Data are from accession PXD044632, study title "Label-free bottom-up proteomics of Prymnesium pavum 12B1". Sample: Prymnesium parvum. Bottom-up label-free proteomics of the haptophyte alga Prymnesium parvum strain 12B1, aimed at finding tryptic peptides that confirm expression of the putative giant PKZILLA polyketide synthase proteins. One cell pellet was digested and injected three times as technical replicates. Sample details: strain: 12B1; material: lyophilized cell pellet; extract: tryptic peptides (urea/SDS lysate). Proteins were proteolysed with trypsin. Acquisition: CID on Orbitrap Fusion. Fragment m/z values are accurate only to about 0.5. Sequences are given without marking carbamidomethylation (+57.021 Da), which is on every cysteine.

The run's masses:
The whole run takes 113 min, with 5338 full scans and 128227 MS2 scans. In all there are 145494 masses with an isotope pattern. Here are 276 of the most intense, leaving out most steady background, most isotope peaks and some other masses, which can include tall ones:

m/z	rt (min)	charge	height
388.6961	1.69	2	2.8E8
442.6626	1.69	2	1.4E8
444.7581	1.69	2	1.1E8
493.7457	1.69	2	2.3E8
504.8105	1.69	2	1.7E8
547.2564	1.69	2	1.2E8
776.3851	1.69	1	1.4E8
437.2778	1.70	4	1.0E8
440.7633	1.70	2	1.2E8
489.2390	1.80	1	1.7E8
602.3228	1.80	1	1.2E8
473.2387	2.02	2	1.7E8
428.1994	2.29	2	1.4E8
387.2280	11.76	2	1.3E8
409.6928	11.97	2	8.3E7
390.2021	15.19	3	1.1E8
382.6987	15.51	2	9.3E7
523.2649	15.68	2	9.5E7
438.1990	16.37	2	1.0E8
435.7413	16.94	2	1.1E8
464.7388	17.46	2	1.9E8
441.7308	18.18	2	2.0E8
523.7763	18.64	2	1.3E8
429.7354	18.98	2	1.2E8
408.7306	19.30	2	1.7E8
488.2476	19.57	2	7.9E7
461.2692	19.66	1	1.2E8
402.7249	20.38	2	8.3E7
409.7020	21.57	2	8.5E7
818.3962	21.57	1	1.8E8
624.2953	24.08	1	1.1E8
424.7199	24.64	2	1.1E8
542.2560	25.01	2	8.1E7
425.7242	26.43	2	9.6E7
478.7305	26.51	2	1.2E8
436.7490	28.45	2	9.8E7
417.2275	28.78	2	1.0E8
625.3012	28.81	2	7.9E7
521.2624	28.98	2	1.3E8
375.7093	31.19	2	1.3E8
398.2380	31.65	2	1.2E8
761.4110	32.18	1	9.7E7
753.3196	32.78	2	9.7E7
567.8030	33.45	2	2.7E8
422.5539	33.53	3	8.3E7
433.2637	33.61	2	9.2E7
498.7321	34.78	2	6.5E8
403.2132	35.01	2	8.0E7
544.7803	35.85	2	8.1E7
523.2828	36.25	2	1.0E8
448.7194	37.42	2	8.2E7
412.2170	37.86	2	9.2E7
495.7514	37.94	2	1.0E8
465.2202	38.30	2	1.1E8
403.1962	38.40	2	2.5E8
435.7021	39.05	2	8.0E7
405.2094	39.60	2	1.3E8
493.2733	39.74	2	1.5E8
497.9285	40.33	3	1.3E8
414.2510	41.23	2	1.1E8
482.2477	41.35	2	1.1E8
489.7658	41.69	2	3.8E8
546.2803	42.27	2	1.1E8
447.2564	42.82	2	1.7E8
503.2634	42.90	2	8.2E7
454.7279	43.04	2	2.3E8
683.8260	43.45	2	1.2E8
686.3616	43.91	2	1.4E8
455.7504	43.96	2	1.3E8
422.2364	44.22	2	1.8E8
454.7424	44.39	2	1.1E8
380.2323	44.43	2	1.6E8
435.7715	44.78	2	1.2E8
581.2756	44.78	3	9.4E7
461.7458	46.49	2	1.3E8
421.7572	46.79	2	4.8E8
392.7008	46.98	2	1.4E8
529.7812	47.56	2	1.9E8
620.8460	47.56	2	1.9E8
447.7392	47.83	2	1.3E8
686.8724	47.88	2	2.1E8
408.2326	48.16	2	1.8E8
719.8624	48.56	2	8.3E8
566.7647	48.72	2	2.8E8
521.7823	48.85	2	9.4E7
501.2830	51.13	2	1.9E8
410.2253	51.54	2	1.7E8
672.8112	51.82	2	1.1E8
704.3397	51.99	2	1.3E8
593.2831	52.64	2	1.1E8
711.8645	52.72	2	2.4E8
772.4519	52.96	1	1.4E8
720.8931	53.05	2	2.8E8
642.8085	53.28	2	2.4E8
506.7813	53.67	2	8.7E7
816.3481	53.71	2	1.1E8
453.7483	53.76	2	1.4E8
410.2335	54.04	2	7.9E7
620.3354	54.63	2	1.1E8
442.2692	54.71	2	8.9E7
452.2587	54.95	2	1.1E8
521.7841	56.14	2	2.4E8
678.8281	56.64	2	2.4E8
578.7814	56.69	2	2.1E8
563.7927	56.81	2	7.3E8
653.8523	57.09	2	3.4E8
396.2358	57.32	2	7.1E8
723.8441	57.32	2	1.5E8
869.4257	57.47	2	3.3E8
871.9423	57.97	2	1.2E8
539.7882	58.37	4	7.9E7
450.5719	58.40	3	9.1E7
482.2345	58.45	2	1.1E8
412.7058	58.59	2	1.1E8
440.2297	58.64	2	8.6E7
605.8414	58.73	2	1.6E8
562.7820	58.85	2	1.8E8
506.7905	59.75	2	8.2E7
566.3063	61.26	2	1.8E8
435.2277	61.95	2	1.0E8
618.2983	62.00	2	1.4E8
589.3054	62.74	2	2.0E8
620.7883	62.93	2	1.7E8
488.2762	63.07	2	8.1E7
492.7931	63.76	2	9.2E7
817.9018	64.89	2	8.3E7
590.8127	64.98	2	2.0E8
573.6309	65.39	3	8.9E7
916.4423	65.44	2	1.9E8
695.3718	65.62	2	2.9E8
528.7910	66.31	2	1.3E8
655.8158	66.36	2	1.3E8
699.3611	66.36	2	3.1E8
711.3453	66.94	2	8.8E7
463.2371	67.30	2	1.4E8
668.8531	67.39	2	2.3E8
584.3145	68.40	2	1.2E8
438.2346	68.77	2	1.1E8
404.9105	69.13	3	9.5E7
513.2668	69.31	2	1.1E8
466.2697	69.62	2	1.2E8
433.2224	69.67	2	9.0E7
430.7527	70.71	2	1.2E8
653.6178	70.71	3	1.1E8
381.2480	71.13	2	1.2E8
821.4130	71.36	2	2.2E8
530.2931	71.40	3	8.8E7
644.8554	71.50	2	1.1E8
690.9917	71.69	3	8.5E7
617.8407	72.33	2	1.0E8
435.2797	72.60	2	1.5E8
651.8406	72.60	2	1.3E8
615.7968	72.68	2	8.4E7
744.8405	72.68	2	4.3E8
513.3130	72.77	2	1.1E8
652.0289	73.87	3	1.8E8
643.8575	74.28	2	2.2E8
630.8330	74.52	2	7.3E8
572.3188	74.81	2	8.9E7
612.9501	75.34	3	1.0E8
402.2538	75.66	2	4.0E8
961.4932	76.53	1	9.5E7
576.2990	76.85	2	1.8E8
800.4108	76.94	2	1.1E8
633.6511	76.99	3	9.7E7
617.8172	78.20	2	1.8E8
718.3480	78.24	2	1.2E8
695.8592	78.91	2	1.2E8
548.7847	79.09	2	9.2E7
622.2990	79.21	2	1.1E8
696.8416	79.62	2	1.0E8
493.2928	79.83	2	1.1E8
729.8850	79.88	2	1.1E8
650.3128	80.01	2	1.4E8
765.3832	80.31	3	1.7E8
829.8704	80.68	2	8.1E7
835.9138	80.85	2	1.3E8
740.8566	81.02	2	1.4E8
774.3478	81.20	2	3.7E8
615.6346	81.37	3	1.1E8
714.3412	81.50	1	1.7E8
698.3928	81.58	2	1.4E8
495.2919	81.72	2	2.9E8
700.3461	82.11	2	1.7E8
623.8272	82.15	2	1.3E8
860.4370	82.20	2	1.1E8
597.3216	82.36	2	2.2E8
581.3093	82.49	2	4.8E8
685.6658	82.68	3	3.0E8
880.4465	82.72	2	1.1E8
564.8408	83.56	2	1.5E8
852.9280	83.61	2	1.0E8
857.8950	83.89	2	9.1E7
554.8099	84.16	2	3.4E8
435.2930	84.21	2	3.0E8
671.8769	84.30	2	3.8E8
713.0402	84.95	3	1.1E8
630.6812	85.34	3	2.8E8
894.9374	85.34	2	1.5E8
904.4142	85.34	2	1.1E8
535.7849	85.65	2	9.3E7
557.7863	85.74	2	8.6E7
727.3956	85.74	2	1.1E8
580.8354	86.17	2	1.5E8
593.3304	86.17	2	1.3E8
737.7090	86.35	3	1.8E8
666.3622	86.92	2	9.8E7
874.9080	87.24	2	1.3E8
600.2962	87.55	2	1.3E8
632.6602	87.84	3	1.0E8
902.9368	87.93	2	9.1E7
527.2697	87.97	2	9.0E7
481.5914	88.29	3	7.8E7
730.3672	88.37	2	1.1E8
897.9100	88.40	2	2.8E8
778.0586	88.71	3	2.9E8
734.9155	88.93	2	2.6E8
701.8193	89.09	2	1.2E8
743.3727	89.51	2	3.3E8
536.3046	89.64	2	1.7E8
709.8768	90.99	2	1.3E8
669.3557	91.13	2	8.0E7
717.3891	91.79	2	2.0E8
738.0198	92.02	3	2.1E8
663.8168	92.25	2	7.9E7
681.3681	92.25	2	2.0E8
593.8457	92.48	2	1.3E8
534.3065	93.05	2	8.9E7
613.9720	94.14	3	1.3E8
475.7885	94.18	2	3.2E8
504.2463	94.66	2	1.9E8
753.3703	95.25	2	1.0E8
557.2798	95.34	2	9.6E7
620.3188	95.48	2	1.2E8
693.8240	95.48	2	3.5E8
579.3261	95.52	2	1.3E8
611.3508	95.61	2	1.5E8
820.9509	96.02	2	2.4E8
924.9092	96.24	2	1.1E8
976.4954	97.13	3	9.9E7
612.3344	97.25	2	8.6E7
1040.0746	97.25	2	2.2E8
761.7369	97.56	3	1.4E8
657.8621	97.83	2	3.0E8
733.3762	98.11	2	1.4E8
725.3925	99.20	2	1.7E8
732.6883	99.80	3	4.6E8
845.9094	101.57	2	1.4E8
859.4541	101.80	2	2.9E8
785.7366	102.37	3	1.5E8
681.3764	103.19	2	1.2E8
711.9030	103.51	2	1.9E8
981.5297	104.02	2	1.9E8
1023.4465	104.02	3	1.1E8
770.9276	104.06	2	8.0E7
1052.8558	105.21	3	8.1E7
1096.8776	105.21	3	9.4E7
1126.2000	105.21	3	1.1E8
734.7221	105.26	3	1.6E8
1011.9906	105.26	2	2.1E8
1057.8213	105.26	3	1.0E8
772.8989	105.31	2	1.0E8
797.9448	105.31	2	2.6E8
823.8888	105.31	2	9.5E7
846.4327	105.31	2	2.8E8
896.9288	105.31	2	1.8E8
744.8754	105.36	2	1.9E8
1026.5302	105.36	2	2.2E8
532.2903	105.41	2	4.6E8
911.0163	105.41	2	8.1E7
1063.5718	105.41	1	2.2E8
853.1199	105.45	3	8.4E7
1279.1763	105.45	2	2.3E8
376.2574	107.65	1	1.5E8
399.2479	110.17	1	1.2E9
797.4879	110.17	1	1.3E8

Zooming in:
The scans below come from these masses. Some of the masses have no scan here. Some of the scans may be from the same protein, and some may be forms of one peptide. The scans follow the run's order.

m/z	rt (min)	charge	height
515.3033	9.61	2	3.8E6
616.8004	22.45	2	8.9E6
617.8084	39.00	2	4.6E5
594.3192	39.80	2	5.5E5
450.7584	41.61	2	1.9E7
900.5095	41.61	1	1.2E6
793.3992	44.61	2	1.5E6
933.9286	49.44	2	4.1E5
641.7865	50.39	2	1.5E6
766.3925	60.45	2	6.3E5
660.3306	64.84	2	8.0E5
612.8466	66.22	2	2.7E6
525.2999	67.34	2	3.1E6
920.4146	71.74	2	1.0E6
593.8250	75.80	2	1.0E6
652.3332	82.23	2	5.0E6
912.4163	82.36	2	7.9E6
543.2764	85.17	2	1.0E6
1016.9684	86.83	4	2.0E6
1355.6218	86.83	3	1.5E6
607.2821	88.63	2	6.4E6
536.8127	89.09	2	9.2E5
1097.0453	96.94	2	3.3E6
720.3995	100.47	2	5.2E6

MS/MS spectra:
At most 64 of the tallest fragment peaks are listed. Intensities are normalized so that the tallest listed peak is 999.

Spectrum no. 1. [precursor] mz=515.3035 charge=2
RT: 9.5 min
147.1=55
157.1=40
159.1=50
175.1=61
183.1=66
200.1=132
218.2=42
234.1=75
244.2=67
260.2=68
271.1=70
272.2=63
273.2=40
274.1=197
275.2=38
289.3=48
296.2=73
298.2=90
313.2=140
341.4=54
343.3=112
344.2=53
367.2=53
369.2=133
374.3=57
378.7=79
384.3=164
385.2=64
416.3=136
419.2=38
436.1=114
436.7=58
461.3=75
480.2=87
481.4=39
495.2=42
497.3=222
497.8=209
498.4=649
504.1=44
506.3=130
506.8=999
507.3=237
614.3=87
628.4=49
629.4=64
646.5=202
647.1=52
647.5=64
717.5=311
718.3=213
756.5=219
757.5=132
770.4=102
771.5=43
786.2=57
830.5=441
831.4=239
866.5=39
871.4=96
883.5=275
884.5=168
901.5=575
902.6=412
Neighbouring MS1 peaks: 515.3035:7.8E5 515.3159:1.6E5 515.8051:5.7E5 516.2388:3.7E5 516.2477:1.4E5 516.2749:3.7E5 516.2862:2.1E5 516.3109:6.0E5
First choice: ALQKQSNLK (confidence 40%) or AQLKQSNLK (confidence 30%) or none of these (confidence 30%)
These differ by one swap of neighbours.
Source protein: Uncharacterized protein (AB1Y20_013617, A0AB34IG23), if the peptide is right
Fragment assignments, assuming the first: y1 = 147.1 | a2 = 157.1 | y2 = 260.2 | b3-NH3 = 296.2 | b3 = 313.2 | y3 = 374.3 | y4 = 461.3 | parent-H2O²⁺ = 506.3 | a6 = 628.4 | y6 = 717.5 | b7 = 770.4 | b7 iso1 = 771.5 | b8-NH3 = 866.5 | b8 = 883.5 | b8 iso1 = 884.5

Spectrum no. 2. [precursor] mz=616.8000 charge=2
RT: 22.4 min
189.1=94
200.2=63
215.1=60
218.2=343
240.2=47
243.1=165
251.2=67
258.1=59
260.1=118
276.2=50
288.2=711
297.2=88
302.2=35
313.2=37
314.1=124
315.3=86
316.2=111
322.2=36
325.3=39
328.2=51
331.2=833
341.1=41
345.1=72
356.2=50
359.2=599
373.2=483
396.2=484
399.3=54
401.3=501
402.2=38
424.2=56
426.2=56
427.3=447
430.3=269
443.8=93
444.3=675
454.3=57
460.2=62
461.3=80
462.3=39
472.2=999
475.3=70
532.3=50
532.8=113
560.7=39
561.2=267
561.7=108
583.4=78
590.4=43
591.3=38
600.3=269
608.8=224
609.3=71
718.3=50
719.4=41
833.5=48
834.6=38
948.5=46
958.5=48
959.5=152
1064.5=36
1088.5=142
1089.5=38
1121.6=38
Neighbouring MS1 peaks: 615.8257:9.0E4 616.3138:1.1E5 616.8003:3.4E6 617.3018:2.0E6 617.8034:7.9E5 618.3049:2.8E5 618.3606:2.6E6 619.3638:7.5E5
First choice: not identified

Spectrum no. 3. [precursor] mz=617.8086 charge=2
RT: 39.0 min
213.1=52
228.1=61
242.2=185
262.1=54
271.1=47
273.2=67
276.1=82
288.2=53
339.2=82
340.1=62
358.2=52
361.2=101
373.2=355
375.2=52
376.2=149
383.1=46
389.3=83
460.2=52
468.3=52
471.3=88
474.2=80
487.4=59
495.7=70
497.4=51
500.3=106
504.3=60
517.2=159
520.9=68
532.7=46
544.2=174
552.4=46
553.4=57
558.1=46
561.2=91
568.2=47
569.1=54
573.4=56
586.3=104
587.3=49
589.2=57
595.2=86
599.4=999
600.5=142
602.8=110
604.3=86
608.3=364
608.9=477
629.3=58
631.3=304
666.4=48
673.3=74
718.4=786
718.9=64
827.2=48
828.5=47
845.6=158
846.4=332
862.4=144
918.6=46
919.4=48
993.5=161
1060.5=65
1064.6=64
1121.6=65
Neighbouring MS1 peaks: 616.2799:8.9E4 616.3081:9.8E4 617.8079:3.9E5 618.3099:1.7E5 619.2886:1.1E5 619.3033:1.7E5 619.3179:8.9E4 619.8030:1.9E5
First choice: IGAFQSSGNPTR (confidence 99%)
Source protein: Ion transport domain-containing protein (AB1Y20_000862, A0AB34K648)
Fragment assignments: b3 = 242.2 | y2 = 276.1 | a4 = 361.2 | y3 = 373.2 | b4 = 389.3 | y4 = 487.4 | y9²⁺ = 497.4 | b5-NH3 = 500.3 | b5 = 517.2 | y5 = 544.2 | y11²⁺ = 561.2 | b6-H2O = 586.3 | b6 = 604.3 | parent-H2O²⁺ = 608.9 | y6 = 631.3 | b7-H2O = 673.3 | y7 = 718.4 | y8-H2O = 828.5 | y8 = 846.4 | b9 = 862.4 | y9 = 993.5 | b11 = 1060.5 | y10 = 1064.6 | y11 = 1121.6

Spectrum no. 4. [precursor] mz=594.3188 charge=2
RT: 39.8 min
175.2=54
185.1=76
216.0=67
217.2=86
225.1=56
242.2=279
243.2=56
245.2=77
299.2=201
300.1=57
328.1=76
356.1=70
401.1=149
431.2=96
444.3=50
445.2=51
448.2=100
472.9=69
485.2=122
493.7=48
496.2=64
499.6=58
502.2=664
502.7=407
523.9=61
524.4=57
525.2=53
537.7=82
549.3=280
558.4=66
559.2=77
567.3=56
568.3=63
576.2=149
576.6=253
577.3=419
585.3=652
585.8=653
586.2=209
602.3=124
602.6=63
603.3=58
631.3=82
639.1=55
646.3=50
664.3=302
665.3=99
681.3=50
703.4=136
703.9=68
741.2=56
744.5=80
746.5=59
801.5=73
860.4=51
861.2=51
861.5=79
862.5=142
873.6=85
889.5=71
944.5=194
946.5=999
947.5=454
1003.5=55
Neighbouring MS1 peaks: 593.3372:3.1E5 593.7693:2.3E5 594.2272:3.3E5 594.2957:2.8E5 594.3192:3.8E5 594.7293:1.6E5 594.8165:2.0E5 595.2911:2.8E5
First choice: LQGGETGTGLVR (confidence 99%)
Source protein: tripeptidyl-peptidase II (AB1Y20_007665, A0AB34IYD7)
Fragment assignments: y1 = 175.2 | b2-NH3 = 225.1 | b2 = 242.2 | b3 = 299.2 | a4 = 328.1 | b4 = 356.1 | y4 = 444.3 | y9²⁺ = 445.2 | b5 = 485.2 | y11²⁺ = 537.7 | b6-H2O = 568.3 | parent-H2O²⁺ = 585.8 | y6 = 602.3 | y7 = 703.4 | b9 = 801.5 | y9 = 889.5 | y10 = 946.5 | y10 iso1 = 947.5

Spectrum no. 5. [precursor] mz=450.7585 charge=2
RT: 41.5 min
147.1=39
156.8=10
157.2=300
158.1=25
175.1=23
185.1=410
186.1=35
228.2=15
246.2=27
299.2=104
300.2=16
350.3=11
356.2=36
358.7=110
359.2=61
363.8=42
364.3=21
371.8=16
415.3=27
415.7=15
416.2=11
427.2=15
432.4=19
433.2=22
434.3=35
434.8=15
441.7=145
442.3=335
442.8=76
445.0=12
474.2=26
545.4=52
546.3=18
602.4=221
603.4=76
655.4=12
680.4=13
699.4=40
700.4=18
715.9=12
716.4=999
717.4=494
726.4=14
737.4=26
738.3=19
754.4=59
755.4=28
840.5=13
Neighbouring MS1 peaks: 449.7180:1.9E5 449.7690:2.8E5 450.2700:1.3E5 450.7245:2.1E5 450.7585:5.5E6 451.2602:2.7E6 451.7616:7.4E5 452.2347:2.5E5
First choice: ALNGADIVK (confidence 99%)
Source protein: Crinkler (CRN) family protein (AB1Y20_007406, A0AB34IUX1)
Fragment assignments: y1 = 147.1 | a2 = 157.2 | b2 = 185.1 | y2 = 246.2 | b3 = 299.2 | b4 = 356.2 | y7²⁺ = 358.7 | y3 = 359.2 | y8²⁺ = 415.3 | b5 = 427.2 | parent-H2O²⁺ = 441.7 | y4 = 474.2 | y5 = 545.4 | y5 iso1 = 546.3 | y6 = 602.4 | y6 iso1 = 603.4 | b7 = 655.4 | y7-NH3 = 699.4 | y7-NH3 iso1 = 700.4 | y7 = 716.4 | y7 iso1 = 717.4 | b8-NH3 = 737.4 | b8 = 754.4 | b8 iso1 = 755.4

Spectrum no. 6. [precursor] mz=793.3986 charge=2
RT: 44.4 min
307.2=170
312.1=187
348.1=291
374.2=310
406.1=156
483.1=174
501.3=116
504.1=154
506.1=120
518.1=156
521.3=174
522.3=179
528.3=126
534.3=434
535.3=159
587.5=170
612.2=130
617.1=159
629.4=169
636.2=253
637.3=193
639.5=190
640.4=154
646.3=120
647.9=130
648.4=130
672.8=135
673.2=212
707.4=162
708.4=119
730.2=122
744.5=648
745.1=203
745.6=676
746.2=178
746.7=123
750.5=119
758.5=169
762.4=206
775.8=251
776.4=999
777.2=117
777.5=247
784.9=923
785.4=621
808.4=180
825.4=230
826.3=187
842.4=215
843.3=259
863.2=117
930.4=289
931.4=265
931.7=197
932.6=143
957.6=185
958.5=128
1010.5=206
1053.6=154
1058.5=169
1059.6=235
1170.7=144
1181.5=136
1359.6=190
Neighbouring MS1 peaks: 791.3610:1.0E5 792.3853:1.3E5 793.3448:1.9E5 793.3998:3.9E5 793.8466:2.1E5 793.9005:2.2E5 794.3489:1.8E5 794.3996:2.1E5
First choice: QVTAQQGEPIGAVCK (confidence 99%)
Source protein: 2Fe-2S ferredoxin-type domain-containing protein (AB1Y20_003719, A0AB34J7E1)
Fragment assignments: y2 = 307.2 | b3-NH3 = 312.1 | y3 = 406.1 | b5 = 528.3 | y5 = 534.3 | y5 iso1 = 535.3 | y6-H2O or y12²⁺ = 629.4 | y7 = 744.5 | b8-NH3 = 825.4 | b8 = 842.4 | y9 = 930.4 | y10 = 1058.5

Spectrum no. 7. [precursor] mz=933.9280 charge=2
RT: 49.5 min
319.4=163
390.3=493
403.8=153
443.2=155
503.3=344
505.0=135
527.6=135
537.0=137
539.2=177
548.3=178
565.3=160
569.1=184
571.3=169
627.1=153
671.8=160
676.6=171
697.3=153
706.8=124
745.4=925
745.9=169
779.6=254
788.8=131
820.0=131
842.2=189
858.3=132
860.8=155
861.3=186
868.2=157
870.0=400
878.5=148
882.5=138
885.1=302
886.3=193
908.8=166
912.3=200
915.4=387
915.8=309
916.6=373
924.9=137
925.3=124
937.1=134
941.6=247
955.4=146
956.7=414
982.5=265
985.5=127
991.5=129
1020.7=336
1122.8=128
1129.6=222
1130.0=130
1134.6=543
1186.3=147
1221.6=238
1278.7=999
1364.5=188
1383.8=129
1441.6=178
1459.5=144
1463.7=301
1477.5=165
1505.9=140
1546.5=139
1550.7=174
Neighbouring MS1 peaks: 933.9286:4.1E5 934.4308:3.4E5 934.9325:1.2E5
First choice: GASTSGQGSGGGSMGNALSGVK (confidence 99%)
Source protein: Peptide-methionine (R)-S-oxide reductase (AB1Y20_018861, A0AB34JTB8)
Fragment assignments: y4 = 390.3 | b6-H2O = 443.2 | y5 = 503.3 | b7-H2O = 571.3 | y8 = 745.4 | y20²⁺ = 870.0 | parent-H2O²⁺ = 924.9 | b13 = 991.5 | y11 = 1020.7 | y13 = 1134.6 | y14 = 1221.6 | y15 = 1278.7 | b17 = 1364.5 | y17 = 1463.7 | y18 = 1550.7

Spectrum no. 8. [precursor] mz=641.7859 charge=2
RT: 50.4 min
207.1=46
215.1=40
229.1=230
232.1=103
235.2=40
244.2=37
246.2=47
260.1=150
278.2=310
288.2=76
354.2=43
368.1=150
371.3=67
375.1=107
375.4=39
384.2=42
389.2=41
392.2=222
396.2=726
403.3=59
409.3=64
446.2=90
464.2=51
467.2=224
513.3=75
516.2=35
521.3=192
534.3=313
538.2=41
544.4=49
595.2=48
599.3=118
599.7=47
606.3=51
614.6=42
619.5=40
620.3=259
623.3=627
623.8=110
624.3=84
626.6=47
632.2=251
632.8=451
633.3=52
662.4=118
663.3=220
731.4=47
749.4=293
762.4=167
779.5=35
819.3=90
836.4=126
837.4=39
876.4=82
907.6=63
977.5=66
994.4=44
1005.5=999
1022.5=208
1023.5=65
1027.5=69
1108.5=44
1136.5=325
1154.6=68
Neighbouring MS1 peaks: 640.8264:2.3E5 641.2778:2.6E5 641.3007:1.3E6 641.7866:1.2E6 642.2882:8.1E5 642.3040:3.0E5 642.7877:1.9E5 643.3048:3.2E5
First choice: unassigned

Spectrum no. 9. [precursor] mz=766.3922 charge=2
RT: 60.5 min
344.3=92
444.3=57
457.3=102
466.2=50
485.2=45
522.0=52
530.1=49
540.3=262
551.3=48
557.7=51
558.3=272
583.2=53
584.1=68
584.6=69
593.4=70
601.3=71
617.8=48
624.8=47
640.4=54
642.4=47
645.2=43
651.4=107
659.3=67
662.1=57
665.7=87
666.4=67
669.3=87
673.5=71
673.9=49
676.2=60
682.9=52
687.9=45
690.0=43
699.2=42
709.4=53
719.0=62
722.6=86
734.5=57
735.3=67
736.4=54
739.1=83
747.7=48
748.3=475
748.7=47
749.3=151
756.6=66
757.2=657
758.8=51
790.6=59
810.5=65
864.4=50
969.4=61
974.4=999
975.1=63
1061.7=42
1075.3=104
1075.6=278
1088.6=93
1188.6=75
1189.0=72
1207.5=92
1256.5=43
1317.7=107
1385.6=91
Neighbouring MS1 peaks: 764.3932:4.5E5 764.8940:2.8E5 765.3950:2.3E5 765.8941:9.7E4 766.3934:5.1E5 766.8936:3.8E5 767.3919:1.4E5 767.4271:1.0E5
First choice: TIELTPESSVEAQK (confidence 90%)
Source protein: tRNA-guanine(15) transglycosylase-like domain-containing protein (AB1Y20_012474, A0AB34IIJ3)
Fragment assignments: b3 = 344.3 | b4 = 457.3 | b5-H2O = 540.3 | b5 = 558.3 | y7 = 748.3 | parent-H2O²⁺ = 757.2 | y9 = 974.4 | y10 = 1075.6 | y11 = 1188.6 | y12 = 1317.7 | b13 = 1385.6

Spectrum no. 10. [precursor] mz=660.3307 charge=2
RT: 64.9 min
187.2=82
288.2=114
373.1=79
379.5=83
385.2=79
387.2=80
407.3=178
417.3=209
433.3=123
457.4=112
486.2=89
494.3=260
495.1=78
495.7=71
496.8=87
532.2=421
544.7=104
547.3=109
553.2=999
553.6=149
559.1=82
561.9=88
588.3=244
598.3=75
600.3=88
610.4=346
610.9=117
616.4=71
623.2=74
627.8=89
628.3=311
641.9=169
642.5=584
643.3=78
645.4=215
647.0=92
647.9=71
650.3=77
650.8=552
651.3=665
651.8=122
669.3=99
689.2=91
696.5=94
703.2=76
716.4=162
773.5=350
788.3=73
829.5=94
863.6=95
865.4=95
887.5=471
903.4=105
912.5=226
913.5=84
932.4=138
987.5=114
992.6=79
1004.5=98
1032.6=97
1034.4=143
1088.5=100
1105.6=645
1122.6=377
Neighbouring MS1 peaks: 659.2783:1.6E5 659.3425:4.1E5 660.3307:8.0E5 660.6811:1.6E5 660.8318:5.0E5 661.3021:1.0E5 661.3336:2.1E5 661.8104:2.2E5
First choice: TIAM[Oxidation]NGALDELR (confidence 99%)
Source protein: Uncharacterized protein (AB1Y20_006772, A0AB34IZT4)
Fragment assignments: a2 = 187.2 | y2 = 288.2 | y7²⁺ = 387.2 | y3 = 417.3 | b4 = 433.3 | y4 = 532.2 | b5 = 547.3 | y10²⁺ = 553.2 | y5-NH3 = 628.3 | y5 = 645.4 | parent-H2O²⁺ = 651.3 | y6 = 716.4 | y7 = 773.5 | b8 = 788.3 | y8 = 887.5 | b9 = 903.4 | a10 = 1004.5 | b10 = 1032.6 | y9 = 1034.4 | y10-NH3 = 1088.5 | y10 = 1105.6

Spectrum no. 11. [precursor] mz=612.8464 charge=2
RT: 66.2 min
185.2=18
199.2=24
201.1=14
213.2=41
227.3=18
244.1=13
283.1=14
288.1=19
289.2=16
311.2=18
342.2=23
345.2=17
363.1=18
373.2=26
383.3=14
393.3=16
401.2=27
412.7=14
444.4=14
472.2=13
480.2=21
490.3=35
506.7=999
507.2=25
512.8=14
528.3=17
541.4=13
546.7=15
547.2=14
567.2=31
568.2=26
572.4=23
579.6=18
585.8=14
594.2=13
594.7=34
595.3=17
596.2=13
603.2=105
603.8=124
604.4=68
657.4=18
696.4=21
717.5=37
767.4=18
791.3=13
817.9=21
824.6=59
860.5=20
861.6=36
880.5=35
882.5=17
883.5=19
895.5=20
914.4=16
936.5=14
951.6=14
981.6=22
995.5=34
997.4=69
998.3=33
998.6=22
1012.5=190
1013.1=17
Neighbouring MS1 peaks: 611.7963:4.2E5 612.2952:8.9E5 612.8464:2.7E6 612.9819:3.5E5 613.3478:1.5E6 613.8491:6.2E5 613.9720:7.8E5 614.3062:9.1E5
First choice: VIPDEVQVAVR (confidence 95%)
Source protein: Glutathione transferase (AB1Y20_012549, A0AB34IKM0)
Fragment assignments: b2 = 213.2 | y9²⁺ = 506.7 | y5 = 572.4 | parent-H2O²⁺ = 603.8 | b8 = 880.5 | y9-NH3 = 995.5 | y9 = 1012.5

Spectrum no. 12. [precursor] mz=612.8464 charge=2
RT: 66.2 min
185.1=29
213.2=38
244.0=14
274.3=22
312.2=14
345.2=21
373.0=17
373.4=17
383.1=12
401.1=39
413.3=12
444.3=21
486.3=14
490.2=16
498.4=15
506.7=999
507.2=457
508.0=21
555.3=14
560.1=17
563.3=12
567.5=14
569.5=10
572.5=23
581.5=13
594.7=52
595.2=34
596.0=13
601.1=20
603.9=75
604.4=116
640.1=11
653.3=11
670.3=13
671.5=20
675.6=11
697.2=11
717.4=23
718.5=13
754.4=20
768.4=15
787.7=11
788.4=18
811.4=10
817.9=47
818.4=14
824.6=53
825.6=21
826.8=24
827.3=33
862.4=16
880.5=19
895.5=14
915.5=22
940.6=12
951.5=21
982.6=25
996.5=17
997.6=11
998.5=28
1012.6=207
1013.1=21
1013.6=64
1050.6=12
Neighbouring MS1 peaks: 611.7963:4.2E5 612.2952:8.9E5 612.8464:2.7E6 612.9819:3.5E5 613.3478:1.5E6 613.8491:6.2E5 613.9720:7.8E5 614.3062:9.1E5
The same precursor as scan 11 and at about the same time. Shared peaks include scan 11's b2, y5, y9 and y9²⁺.
First choice: VIPDEVQVAVR (confidence 99%)
Source protein: Glutathione transferase (AB1Y20_012549, A0AB34IKM0)
Fragment assignments: a2 = 185.1 | b2 = 213.2 | y2 = 274.3 | y3 = 345.2 | y4 = 444.3 | y9²⁺ = 506.7 | y5 = 572.5 | parent-H2O²⁺ = 603.9 | y6 = 671.5 | y8 = 915.5 | b9 = 951.5 | y9 = 1012.6

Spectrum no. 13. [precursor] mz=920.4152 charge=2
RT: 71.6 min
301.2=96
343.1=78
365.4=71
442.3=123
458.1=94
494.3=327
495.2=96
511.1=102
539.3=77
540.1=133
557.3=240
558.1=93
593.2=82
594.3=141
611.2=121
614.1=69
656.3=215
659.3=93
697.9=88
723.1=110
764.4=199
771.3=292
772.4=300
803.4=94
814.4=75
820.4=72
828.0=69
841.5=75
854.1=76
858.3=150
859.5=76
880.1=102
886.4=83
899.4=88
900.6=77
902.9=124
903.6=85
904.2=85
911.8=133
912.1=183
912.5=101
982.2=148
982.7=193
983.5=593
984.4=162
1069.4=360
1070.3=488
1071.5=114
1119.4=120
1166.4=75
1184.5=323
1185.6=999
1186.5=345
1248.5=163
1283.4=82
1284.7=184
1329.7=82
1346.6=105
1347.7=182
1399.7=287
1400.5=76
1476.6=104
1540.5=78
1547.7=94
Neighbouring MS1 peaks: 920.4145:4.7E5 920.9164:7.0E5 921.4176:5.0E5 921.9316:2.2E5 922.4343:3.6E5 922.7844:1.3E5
First choice: VDVQDVDSPYEVEAM[Oxidation]K (confidence 99%)
Source protein: Crinkler (CRN) family protein (AB1Y20_007406, A0AB34IUX1)
Fragment assignments: y3 = 365.4 | b4 = 442.3 | y4 = 494.3 | y4 iso1 = 495.2 | b5-H2O = 539.3 | b5-NH3 = 540.1 | b5 = 557.3 | y5 = 593.2 | b6 = 656.3 | b7 = 771.3 | b8-NH3 = 841.5 | b8 = 858.3 | y8 = 982.7 | y9 = 1069.4 | y10-H2O = 1166.4 | y10 = 1184.5 | y11 = 1283.4 | b12-NH3 = 1329.7 | b12 = 1346.6

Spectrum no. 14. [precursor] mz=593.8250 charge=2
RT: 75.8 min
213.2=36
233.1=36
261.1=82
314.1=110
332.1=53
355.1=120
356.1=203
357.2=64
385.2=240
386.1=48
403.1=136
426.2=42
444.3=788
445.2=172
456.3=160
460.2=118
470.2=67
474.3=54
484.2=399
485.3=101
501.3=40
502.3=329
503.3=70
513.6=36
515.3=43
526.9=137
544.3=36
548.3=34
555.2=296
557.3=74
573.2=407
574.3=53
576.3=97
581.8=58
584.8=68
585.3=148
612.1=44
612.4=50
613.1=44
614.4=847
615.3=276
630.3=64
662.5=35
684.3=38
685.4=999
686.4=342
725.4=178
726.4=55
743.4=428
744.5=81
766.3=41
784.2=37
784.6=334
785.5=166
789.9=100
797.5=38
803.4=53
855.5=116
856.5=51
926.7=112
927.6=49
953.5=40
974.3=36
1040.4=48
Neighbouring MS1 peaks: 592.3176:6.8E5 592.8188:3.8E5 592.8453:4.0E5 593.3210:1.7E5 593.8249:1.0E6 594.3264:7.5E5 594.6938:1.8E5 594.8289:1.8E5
First choice: EMAAVAGLPLSK (confidence 99%)
Source protein: Phospholipid/glycerol acyltransferase domain-containing protein (AB1Y20_004176, A0AB34J6V4)
Fragment assignments: a2 = 233.1 | b2 = 261.1 | b3-H2O = 314.1 | b3 = 332.1 | b4-H2O = 385.2 | b4 = 403.1 | y4-H2O = 426.2 | y4 = 444.3 | y4 iso1 = 445.2 | a5 = 474.3 | b5-H2O = 484.2 | b5-H2O iso1 = 485.3 | b5 = 502.3 | b5 iso1 = 503.3 | b6-H2O = 555.2 | y5 = 557.3 | b6 = 573.2 | b6 iso1 = 574.3 | parent-H2O²⁺ = 584.8 | b7-H2O = 612.4 | y6 = 614.4 | y6 iso1 = 615.3 | b7 = 630.3 | y7 = 685.4 | y7 iso1 = 686.4 | b8-H2O = 725.4 | b8-H2O iso1 = 726.4 | b8 = 743.4 | b8 iso1 = 744.5 | y8 = 784.6 | y8 iso1 = 785.5 | y9 = 855.5 | y9 iso1 = 856.5 | y10 = 926.7 | y10 iso1 = 927.6 | b10 = 953.5

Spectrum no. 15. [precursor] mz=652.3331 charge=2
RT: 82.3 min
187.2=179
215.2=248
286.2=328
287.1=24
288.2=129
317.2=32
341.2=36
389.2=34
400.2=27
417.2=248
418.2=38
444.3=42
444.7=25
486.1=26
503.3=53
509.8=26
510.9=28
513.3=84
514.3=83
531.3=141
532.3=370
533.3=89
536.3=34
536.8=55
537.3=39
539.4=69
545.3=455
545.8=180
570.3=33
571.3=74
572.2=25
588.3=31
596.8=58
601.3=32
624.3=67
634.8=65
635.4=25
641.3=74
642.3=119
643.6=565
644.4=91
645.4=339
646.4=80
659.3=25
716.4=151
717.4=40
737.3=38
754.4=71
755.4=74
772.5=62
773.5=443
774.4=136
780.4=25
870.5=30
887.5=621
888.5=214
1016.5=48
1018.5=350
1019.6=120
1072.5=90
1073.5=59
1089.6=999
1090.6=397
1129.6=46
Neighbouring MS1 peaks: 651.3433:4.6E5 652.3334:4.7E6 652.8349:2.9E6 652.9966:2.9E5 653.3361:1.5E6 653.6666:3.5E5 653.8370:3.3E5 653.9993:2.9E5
Relative to scan 10, the neutral mass is about 16.00 Da lighter. The peaks in common include that scan's y2, y4, y5, y6, y7 and y8. Shifted by that mass: scan 10's b5 to 531.3, b8 to 772.5, b10 to 1016.5, y9 to 1018.5, y10 to 1089.6.
First choice: TIAMNGALDELR (confidence 99%)
Source protein: Uncharacterized protein (AB1Y20_006772, A0AB34IZT4)
Fragment assignments: a2 = 187.2 | b2 = 215.2 | b3 = 286.2 | y2 = 288.2 | a4 = 389.2 | b4 or y3 = 417.2 | y8²⁺ = 444.3 | a5 = 503.3 | y9²⁺ = 509.8 | b5-H2O = 513.3 | b5 = 531.3 | y4 = 532.3 | y4 iso1 = 533.3 | y10²⁺ = 545.3 | b6-H2O = 570.3 | b6-NH3 = 571.3 | b6-NH3 iso1 = 572.2 | b6 = 588.3 | b7-H2O = 641.3 | b7-NH3 = 642.3 | parent-H2O²⁺ = 643.6 | y5 = 645.4 | y5 iso1 = 646.4 | b7 = 659.3 | y6 = 716.4 | y6 iso1 = 717.4 | b8-H2O = 754.4 | b8 = 772.5 | y7 = 773.5 | y7 iso1 = 774.4 | y8 = 887.5 | y8 iso1 = 888.5 | b10 = 1016.5 | y9 = 1018.5 | y9 iso1 = 1019.6 | y10-NH3 = 1072.5 | y10-NH3 iso1 = 1073.5 | y10 = 1089.6 | y10 iso1 = 1090.6 | b11 = 1129.6

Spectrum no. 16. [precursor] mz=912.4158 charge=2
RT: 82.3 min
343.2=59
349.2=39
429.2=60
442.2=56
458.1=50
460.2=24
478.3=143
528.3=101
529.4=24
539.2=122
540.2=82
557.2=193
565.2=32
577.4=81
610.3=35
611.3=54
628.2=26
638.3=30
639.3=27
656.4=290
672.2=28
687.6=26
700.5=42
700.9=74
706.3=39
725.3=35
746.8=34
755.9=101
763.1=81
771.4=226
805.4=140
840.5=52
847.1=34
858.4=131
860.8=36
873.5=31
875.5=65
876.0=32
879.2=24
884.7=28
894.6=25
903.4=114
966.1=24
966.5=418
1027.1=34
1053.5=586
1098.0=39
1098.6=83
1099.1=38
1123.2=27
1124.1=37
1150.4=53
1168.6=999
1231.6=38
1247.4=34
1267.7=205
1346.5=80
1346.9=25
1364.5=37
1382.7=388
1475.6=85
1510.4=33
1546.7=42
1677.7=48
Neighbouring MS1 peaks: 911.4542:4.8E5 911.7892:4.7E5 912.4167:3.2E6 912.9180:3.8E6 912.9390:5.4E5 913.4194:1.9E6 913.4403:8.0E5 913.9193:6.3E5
Relative to scan 13, this peptide measures about 16.00 Da lighter. Shared peaks include scan 13's b4, b5, b6, b7, b8 and b12. Moved by the same mass: scan 13's y3 to 349.2, y4 to 478.3, y5 to 577.4, y8 to 966.5, y9 to 1053.5.
First choice: VDVQDVDSPYEVEAMK (confidence 99%)
Source protein: Crinkler (CRN) family protein (AB1Y20_007406, A0AB34IUX1)
Fragment assignments: y3 = 349.2 | b4 = 442.2 | y4-H2O = 460.2 | y4 = 478.3 | b5-H2O = 539.2 | b5 = 557.2 | y5 = 577.4 | b6-H2O = 638.3 | b6 = 656.4 | y6 = 706.3 | y13²⁺ = 755.9 | b7 = 771.4 | y14²⁺ = 805.4 | b8-H2O = 840.5 | b8 = 858.4 | parent-H2O²⁺ = 903.4 | y8 = 966.5 | y9 = 1053.5 | y10-H2O = 1150.4 | y10 = 1168.6 | b11 = 1247.4 | y11 = 1267.7 | b12 = 1346.5 | y12-H2O = 1364.5 | y12 = 1382.7 | b13 = 1475.6 | b14 = 1546.7 | b15 = 1677.7

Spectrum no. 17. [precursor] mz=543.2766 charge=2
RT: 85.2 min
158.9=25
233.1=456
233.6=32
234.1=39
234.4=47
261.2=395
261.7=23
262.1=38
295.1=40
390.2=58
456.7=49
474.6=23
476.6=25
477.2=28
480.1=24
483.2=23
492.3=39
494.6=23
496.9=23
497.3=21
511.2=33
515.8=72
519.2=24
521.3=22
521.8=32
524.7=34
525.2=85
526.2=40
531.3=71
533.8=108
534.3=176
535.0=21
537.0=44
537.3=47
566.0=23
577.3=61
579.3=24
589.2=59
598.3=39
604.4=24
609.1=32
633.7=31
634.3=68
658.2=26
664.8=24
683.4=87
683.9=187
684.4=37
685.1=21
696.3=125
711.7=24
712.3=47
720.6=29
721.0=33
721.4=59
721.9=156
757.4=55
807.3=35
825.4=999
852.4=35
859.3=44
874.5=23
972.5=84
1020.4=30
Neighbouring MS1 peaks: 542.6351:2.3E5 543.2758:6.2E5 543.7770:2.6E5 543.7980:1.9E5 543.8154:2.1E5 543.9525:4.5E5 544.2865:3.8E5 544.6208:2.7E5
First choice: LFESDFLSK (confidence 99%)
Source protein: Cyclic nucleotide-binding domain-containing protein (AB1Y20_019901, A0AB34JVT6)
Fragment assignments: a2 = 233.1 | b2 = 261.2 | b3 = 390.2 | b4 = 477.2 | parent-H2O²⁺ = 534.3 | y6 = 696.3 | b6-H2O = 721.4 | y7 = 825.4 | b7 = 852.4 | y8 = 972.5

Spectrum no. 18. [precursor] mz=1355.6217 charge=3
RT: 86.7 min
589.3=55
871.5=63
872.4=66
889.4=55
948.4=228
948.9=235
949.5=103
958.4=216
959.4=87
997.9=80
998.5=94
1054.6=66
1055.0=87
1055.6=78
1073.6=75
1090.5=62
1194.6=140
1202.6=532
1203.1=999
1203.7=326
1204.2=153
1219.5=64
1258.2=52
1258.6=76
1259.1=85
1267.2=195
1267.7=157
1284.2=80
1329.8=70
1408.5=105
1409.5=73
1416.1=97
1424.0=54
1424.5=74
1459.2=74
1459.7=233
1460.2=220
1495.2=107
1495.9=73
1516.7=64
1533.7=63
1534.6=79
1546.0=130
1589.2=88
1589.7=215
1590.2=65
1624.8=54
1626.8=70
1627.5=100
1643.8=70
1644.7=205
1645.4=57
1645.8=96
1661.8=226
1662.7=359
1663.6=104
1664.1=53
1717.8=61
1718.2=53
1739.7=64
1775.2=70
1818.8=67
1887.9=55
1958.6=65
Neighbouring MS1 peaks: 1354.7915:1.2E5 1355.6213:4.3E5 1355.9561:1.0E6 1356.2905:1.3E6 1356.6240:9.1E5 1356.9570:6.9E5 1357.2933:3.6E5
First choice: SEITSNEQSTAAQWQPQALVSANGGTPTHDSGPQGGWNR (confidence 90%)
Source protein: Crinkler (CRN) family protein (AB1Y20_007406, A0AB34IUX1)
Fragment assignments: y5 = 589.3 | b8-NH3 = 872.4 | b8 = 889.4 | y19²⁺ = 948.9 | y9 = 958.4 | y9 iso1 = 959.4 | y20²⁺ = 997.9 | y21²⁺ = 1054.6 | y10-H2O = 1055.6 | y10 = 1073.6 | y24²⁺ = 1202.6 | b12 = 1219.5 | y13 = 1408.5 | y13 iso1 = 1409.5 | y27²⁺ = 1424.0 | y28²⁺ = 1459.7 | b14-NH3 = 1516.7 | b14 = 1533.7 | b15-NH3 = 1644.7 | b15 = 1661.8

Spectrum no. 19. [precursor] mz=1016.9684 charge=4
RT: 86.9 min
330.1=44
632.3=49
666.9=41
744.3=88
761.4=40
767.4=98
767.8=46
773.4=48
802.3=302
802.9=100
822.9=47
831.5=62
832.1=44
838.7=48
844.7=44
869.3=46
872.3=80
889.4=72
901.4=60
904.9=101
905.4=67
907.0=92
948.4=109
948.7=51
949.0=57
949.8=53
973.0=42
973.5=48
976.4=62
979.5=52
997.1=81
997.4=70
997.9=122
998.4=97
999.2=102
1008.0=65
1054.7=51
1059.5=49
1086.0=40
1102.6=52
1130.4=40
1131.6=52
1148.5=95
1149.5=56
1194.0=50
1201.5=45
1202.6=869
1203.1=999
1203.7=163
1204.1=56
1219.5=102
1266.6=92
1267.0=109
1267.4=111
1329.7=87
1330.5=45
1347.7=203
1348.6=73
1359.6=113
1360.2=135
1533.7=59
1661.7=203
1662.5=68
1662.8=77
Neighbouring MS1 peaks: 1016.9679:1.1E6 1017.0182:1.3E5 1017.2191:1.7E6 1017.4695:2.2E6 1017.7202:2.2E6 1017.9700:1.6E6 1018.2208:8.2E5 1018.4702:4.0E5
The same neutral mass as scan 18, at another charge and at about the same time. Shared peaks include that scan's b8, b12, b14, b15, y19²⁺, y20²⁺, y21²⁺ and y24²⁺.
First choice: SEITSNEQSTAAQWQPQALVSANGGTPTHDSGPQGGWNR (confidence 90%)
Source protein: Crinkler (CRN) family protein (AB1Y20_007406, A0AB34IUX1)
Fragment assignments: b3 = 330.1 | b6 = 632.3 | b7-NH3 = 744.3 | b7 = 761.4 | b14²⁺ = 767.4 | y24³⁺ = 802.3 | b8-NH3 = 872.3 | b8 = 889.4 | y18²⁺ = 904.9 | y26³⁺ = 907.0 | y19²⁺ = 948.7 | b9 = 976.4 | y29³⁺ = 997.1 | y20²⁺ = 997.9 | y21²⁺ = 1054.7 | b11-NH3 = 1131.6 | b11 = 1148.5 | b11 iso1 = 1149.5 | b12-H2O = 1201.5 | y24²⁺ = 1202.6 | b12 = 1219.5 | y25²⁺ = 1267.0 | b13 = 1347.7 | b13 iso1 = 1348.6 | y26²⁺ = 1359.6 | b14 = 1533.7 | b15 = 1661.7

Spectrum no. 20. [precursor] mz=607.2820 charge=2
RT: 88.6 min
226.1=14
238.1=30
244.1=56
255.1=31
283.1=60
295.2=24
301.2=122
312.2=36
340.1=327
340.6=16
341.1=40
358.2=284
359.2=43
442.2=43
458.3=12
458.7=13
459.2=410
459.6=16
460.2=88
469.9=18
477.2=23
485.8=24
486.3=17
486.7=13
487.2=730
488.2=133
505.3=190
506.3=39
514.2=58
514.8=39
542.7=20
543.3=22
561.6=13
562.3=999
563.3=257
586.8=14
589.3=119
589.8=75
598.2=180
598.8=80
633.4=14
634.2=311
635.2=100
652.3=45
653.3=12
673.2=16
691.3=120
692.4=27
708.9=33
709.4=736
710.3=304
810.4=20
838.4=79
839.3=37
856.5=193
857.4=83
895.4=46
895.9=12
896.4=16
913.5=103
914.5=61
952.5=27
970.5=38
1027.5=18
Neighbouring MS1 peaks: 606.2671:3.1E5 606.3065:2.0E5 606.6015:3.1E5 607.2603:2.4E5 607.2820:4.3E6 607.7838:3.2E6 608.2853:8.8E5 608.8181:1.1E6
First choice: EGGGGFFGFGGPK (confidence 99%)
Source protein: Uncharacterized protein (AB1Y20_006772, A0AB34IZT4)
Fragment assignments: b4-H2O = 283.1 | y3 or b4 = 301.2 | b5-H2O = 340.1 | y4 or b5 = 358.2 | y10²⁺ = 485.8 | b6-H2O = 487.2 | b6-H2O iso1 = 488.2 | b6 or y5 = 505.3 | y11²⁺ = 514.2 | y6 = 562.3 | y6 iso1 = 563.3 | parent-H2O²⁺ = 598.2 | b7-H2O = 634.2 | b7-H2O iso1 = 635.2 | b7 = 652.3 | b7 iso1 = 653.3 | b8-H2O = 691.3 | y7 or b8 = 709.4 | b9-H2O = 838.4 | b9-H2O iso1 = 839.3 | y8 = 856.5 | y8 iso1 = 857.4 | b10-H2O = 895.4 | y9 or b10 = 913.5

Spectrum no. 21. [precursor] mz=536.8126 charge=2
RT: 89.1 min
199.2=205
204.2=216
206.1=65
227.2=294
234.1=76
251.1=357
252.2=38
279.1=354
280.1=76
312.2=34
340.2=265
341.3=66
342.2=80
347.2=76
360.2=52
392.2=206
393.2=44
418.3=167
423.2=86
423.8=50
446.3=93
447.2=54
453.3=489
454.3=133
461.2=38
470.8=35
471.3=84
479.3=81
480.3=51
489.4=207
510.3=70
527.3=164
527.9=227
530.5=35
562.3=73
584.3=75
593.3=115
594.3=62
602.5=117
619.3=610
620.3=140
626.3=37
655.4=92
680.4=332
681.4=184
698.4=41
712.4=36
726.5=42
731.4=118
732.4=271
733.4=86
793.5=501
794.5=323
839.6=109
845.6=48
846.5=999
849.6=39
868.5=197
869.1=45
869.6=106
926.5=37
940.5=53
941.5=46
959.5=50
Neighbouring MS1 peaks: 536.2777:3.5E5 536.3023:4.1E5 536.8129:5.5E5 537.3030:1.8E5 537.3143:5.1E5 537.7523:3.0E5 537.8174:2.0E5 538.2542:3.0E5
First choice: LLDELAALSK (confidence 99%)
Source protein: Cyclic nucleotide-binding domain-containing protein (AB1Y20_019901, A0AB34JVT6)
Fragment assignments: a2 = 199.2 | b2 = 227.2 | y2 = 234.1 | b3 = 342.2 | y3 = 347.2 | y4 = 418.3 | y8²⁺ = 423.8 | b4-H2O = 453.3 | b4-H2O iso1 = 454.3 | b4 = 471.3 | y5 = 489.4 | parent-H2O²⁺ = 527.9 | b5 = 584.3 | y6 = 602.5 | b6 = 655.4 | a7 = 698.4 | b7 = 726.5 | y7 = 731.4 | b8 = 839.6 | y8 = 846.5 | b9 = 926.5 | y9 = 959.5

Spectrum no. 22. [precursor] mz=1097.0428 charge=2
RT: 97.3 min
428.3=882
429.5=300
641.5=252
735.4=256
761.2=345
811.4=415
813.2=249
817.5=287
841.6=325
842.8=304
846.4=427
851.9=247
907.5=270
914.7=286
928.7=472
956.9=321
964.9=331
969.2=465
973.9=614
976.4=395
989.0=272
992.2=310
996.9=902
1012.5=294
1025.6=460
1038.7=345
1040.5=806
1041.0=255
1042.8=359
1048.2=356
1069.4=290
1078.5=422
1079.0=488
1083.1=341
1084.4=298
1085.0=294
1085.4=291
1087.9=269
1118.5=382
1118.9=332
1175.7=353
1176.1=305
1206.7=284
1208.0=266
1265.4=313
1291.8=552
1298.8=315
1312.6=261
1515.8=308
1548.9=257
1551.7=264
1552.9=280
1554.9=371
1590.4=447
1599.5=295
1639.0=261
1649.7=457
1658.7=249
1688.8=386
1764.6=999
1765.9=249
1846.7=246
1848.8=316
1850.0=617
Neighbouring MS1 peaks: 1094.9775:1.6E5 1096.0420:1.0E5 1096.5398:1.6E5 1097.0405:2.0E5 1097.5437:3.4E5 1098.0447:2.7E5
First choice: unknown

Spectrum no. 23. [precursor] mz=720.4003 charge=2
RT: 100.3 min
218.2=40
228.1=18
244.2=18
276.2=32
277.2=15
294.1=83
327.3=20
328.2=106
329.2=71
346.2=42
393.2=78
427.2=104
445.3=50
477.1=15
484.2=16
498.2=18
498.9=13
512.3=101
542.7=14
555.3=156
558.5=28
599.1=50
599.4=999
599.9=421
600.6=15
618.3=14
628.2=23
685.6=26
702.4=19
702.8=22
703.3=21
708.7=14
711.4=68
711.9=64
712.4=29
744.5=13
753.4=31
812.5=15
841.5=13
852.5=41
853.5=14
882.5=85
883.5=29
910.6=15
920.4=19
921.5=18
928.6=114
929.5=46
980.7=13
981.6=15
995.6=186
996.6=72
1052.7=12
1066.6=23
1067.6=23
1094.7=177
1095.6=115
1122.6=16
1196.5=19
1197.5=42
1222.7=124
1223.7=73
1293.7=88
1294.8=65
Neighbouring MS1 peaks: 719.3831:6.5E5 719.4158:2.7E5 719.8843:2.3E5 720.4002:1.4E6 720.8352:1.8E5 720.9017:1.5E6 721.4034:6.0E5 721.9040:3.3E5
First choice: QNIRCGRAPLVR (confidence 85%) or none of these (confidence 15%)
Source protein: Uncharacterized protein (AB1Y20_018901, A0AB34JQ13)
Fragment assignments: a3 = 328.2 | b4 = 512.3 | y5 = 555.3 | y10²⁺ = 599.4 | y8 = 928.6 | y8 iso1 = 929.5 | y9-H2O = 1066.6 | y9-NH3 = 1067.6 | y11-H2O = 1293.7

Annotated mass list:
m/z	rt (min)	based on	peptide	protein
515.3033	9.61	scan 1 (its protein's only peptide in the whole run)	ALQKQSNLK (only a guess)	Uncharacterized protein (A0AB34IG23), if the peptide is right (rests on one peptide)
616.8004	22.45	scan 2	unknown	-
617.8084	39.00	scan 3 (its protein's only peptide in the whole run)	IGAFQSSGNPTR	Ion transport domain-containing protein (A0AB34K648) (rests on one peptide)
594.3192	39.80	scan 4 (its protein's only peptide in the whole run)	LQGGETGTGLVR	tripeptidyl-peptidase II (A0AB34IYD7) (rests on one peptide)
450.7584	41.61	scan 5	ALNGADIVK	Crinkler (CRN) family protein (A0AB34IUX1)
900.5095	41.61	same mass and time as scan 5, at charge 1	ALNGADIVK	Crinkler (CRN) family protein (A0AB34IUX1)
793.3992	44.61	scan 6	QVTAQQGEPIGAVCK	2Fe-2S ferredoxin-type domain-containing protein (A0AB34J7E1)
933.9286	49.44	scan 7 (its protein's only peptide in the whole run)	GASTSGQGSGGGSMGNALSGVK	Peptide-methionine (R)-S-oxide reductase (A0AB34JTB8) (rests on one peptide)
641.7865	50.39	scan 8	unknown	-
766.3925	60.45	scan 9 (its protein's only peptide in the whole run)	TIELTPESSVEAQK	tRNA-guanine(15) transglycosylase-like domain-containing protein (A0AB34IIJ3) (rests on one peptide)
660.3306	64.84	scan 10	TIAM[Oxidation]NGALDELR	Uncharacterized protein (A0AB34IZT4)
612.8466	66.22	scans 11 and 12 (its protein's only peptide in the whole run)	VIPDEVQVAVR	Glutathione transferase (A0AB34IKM0) (rests on one peptide)
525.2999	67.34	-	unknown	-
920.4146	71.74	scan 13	VDVQDVDSPYEVEAM[Oxidation]K	Crinkler (CRN) family protein (A0AB34IUX1)
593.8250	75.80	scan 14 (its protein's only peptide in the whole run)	EMAAVAGLPLSK	Phospholipid/glycerol acyltransferase domain-containing protein (A0AB34J6V4) (rests on one peptide)
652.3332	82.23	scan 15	TIAMNGALDELR	Uncharacterized protein (A0AB34IZT4)
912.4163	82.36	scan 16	VDVQDVDSPYEVEAMK	Crinkler (CRN) family protein (A0AB34IUX1)
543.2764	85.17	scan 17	LFESDFLSK	Cyclic nucleotide-binding domain-containing protein (A0AB34JVT6)
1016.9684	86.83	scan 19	SEITSNEQSTAAQWQPQALVSANGGTPTHDSGPQGGWNR	Crinkler (CRN) family protein (A0AB34IUX1)
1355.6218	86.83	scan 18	SEITSNEQSTAAQWQPQALVSANGGTPTHDSGPQGGWNR	Crinkler (CRN) family protein (A0AB34IUX1)
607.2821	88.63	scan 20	EGGGGFFGFGGPK	Uncharacterized protein (A0AB34IZT4)
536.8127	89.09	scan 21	LLDELAALSK	Cyclic nucleotide-binding domain-containing protein (A0AB34JVT6)
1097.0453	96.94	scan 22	unknown	-
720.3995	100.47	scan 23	QNIRCGRAPLVR	Uncharacterized protein (A0AB34JQ13)

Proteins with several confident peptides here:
- Scans 5, 13, 16, 18 and 19: 3 peptides of Crinkler (CRN) family protein (AB1Y20_007406, A0AB34IUX1). These scans cover residues 439-447, 558-573 and 640-678 of its 686 residues.
- Scans 10, 15 and 20: 2 peptides of Uncharacterized protein (AB1Y20_006772, A0AB34IZT4). These scans cover residues 138-149 and 163-175 of its 219 residues.
- Scans 17 and 21: 2 peptides of Cyclic nucleotide-binding domain-containing protein (AB1Y20_019901, A0AB34JVT6). These scans cover residues 34-43 and 97-105 of its 693 residues.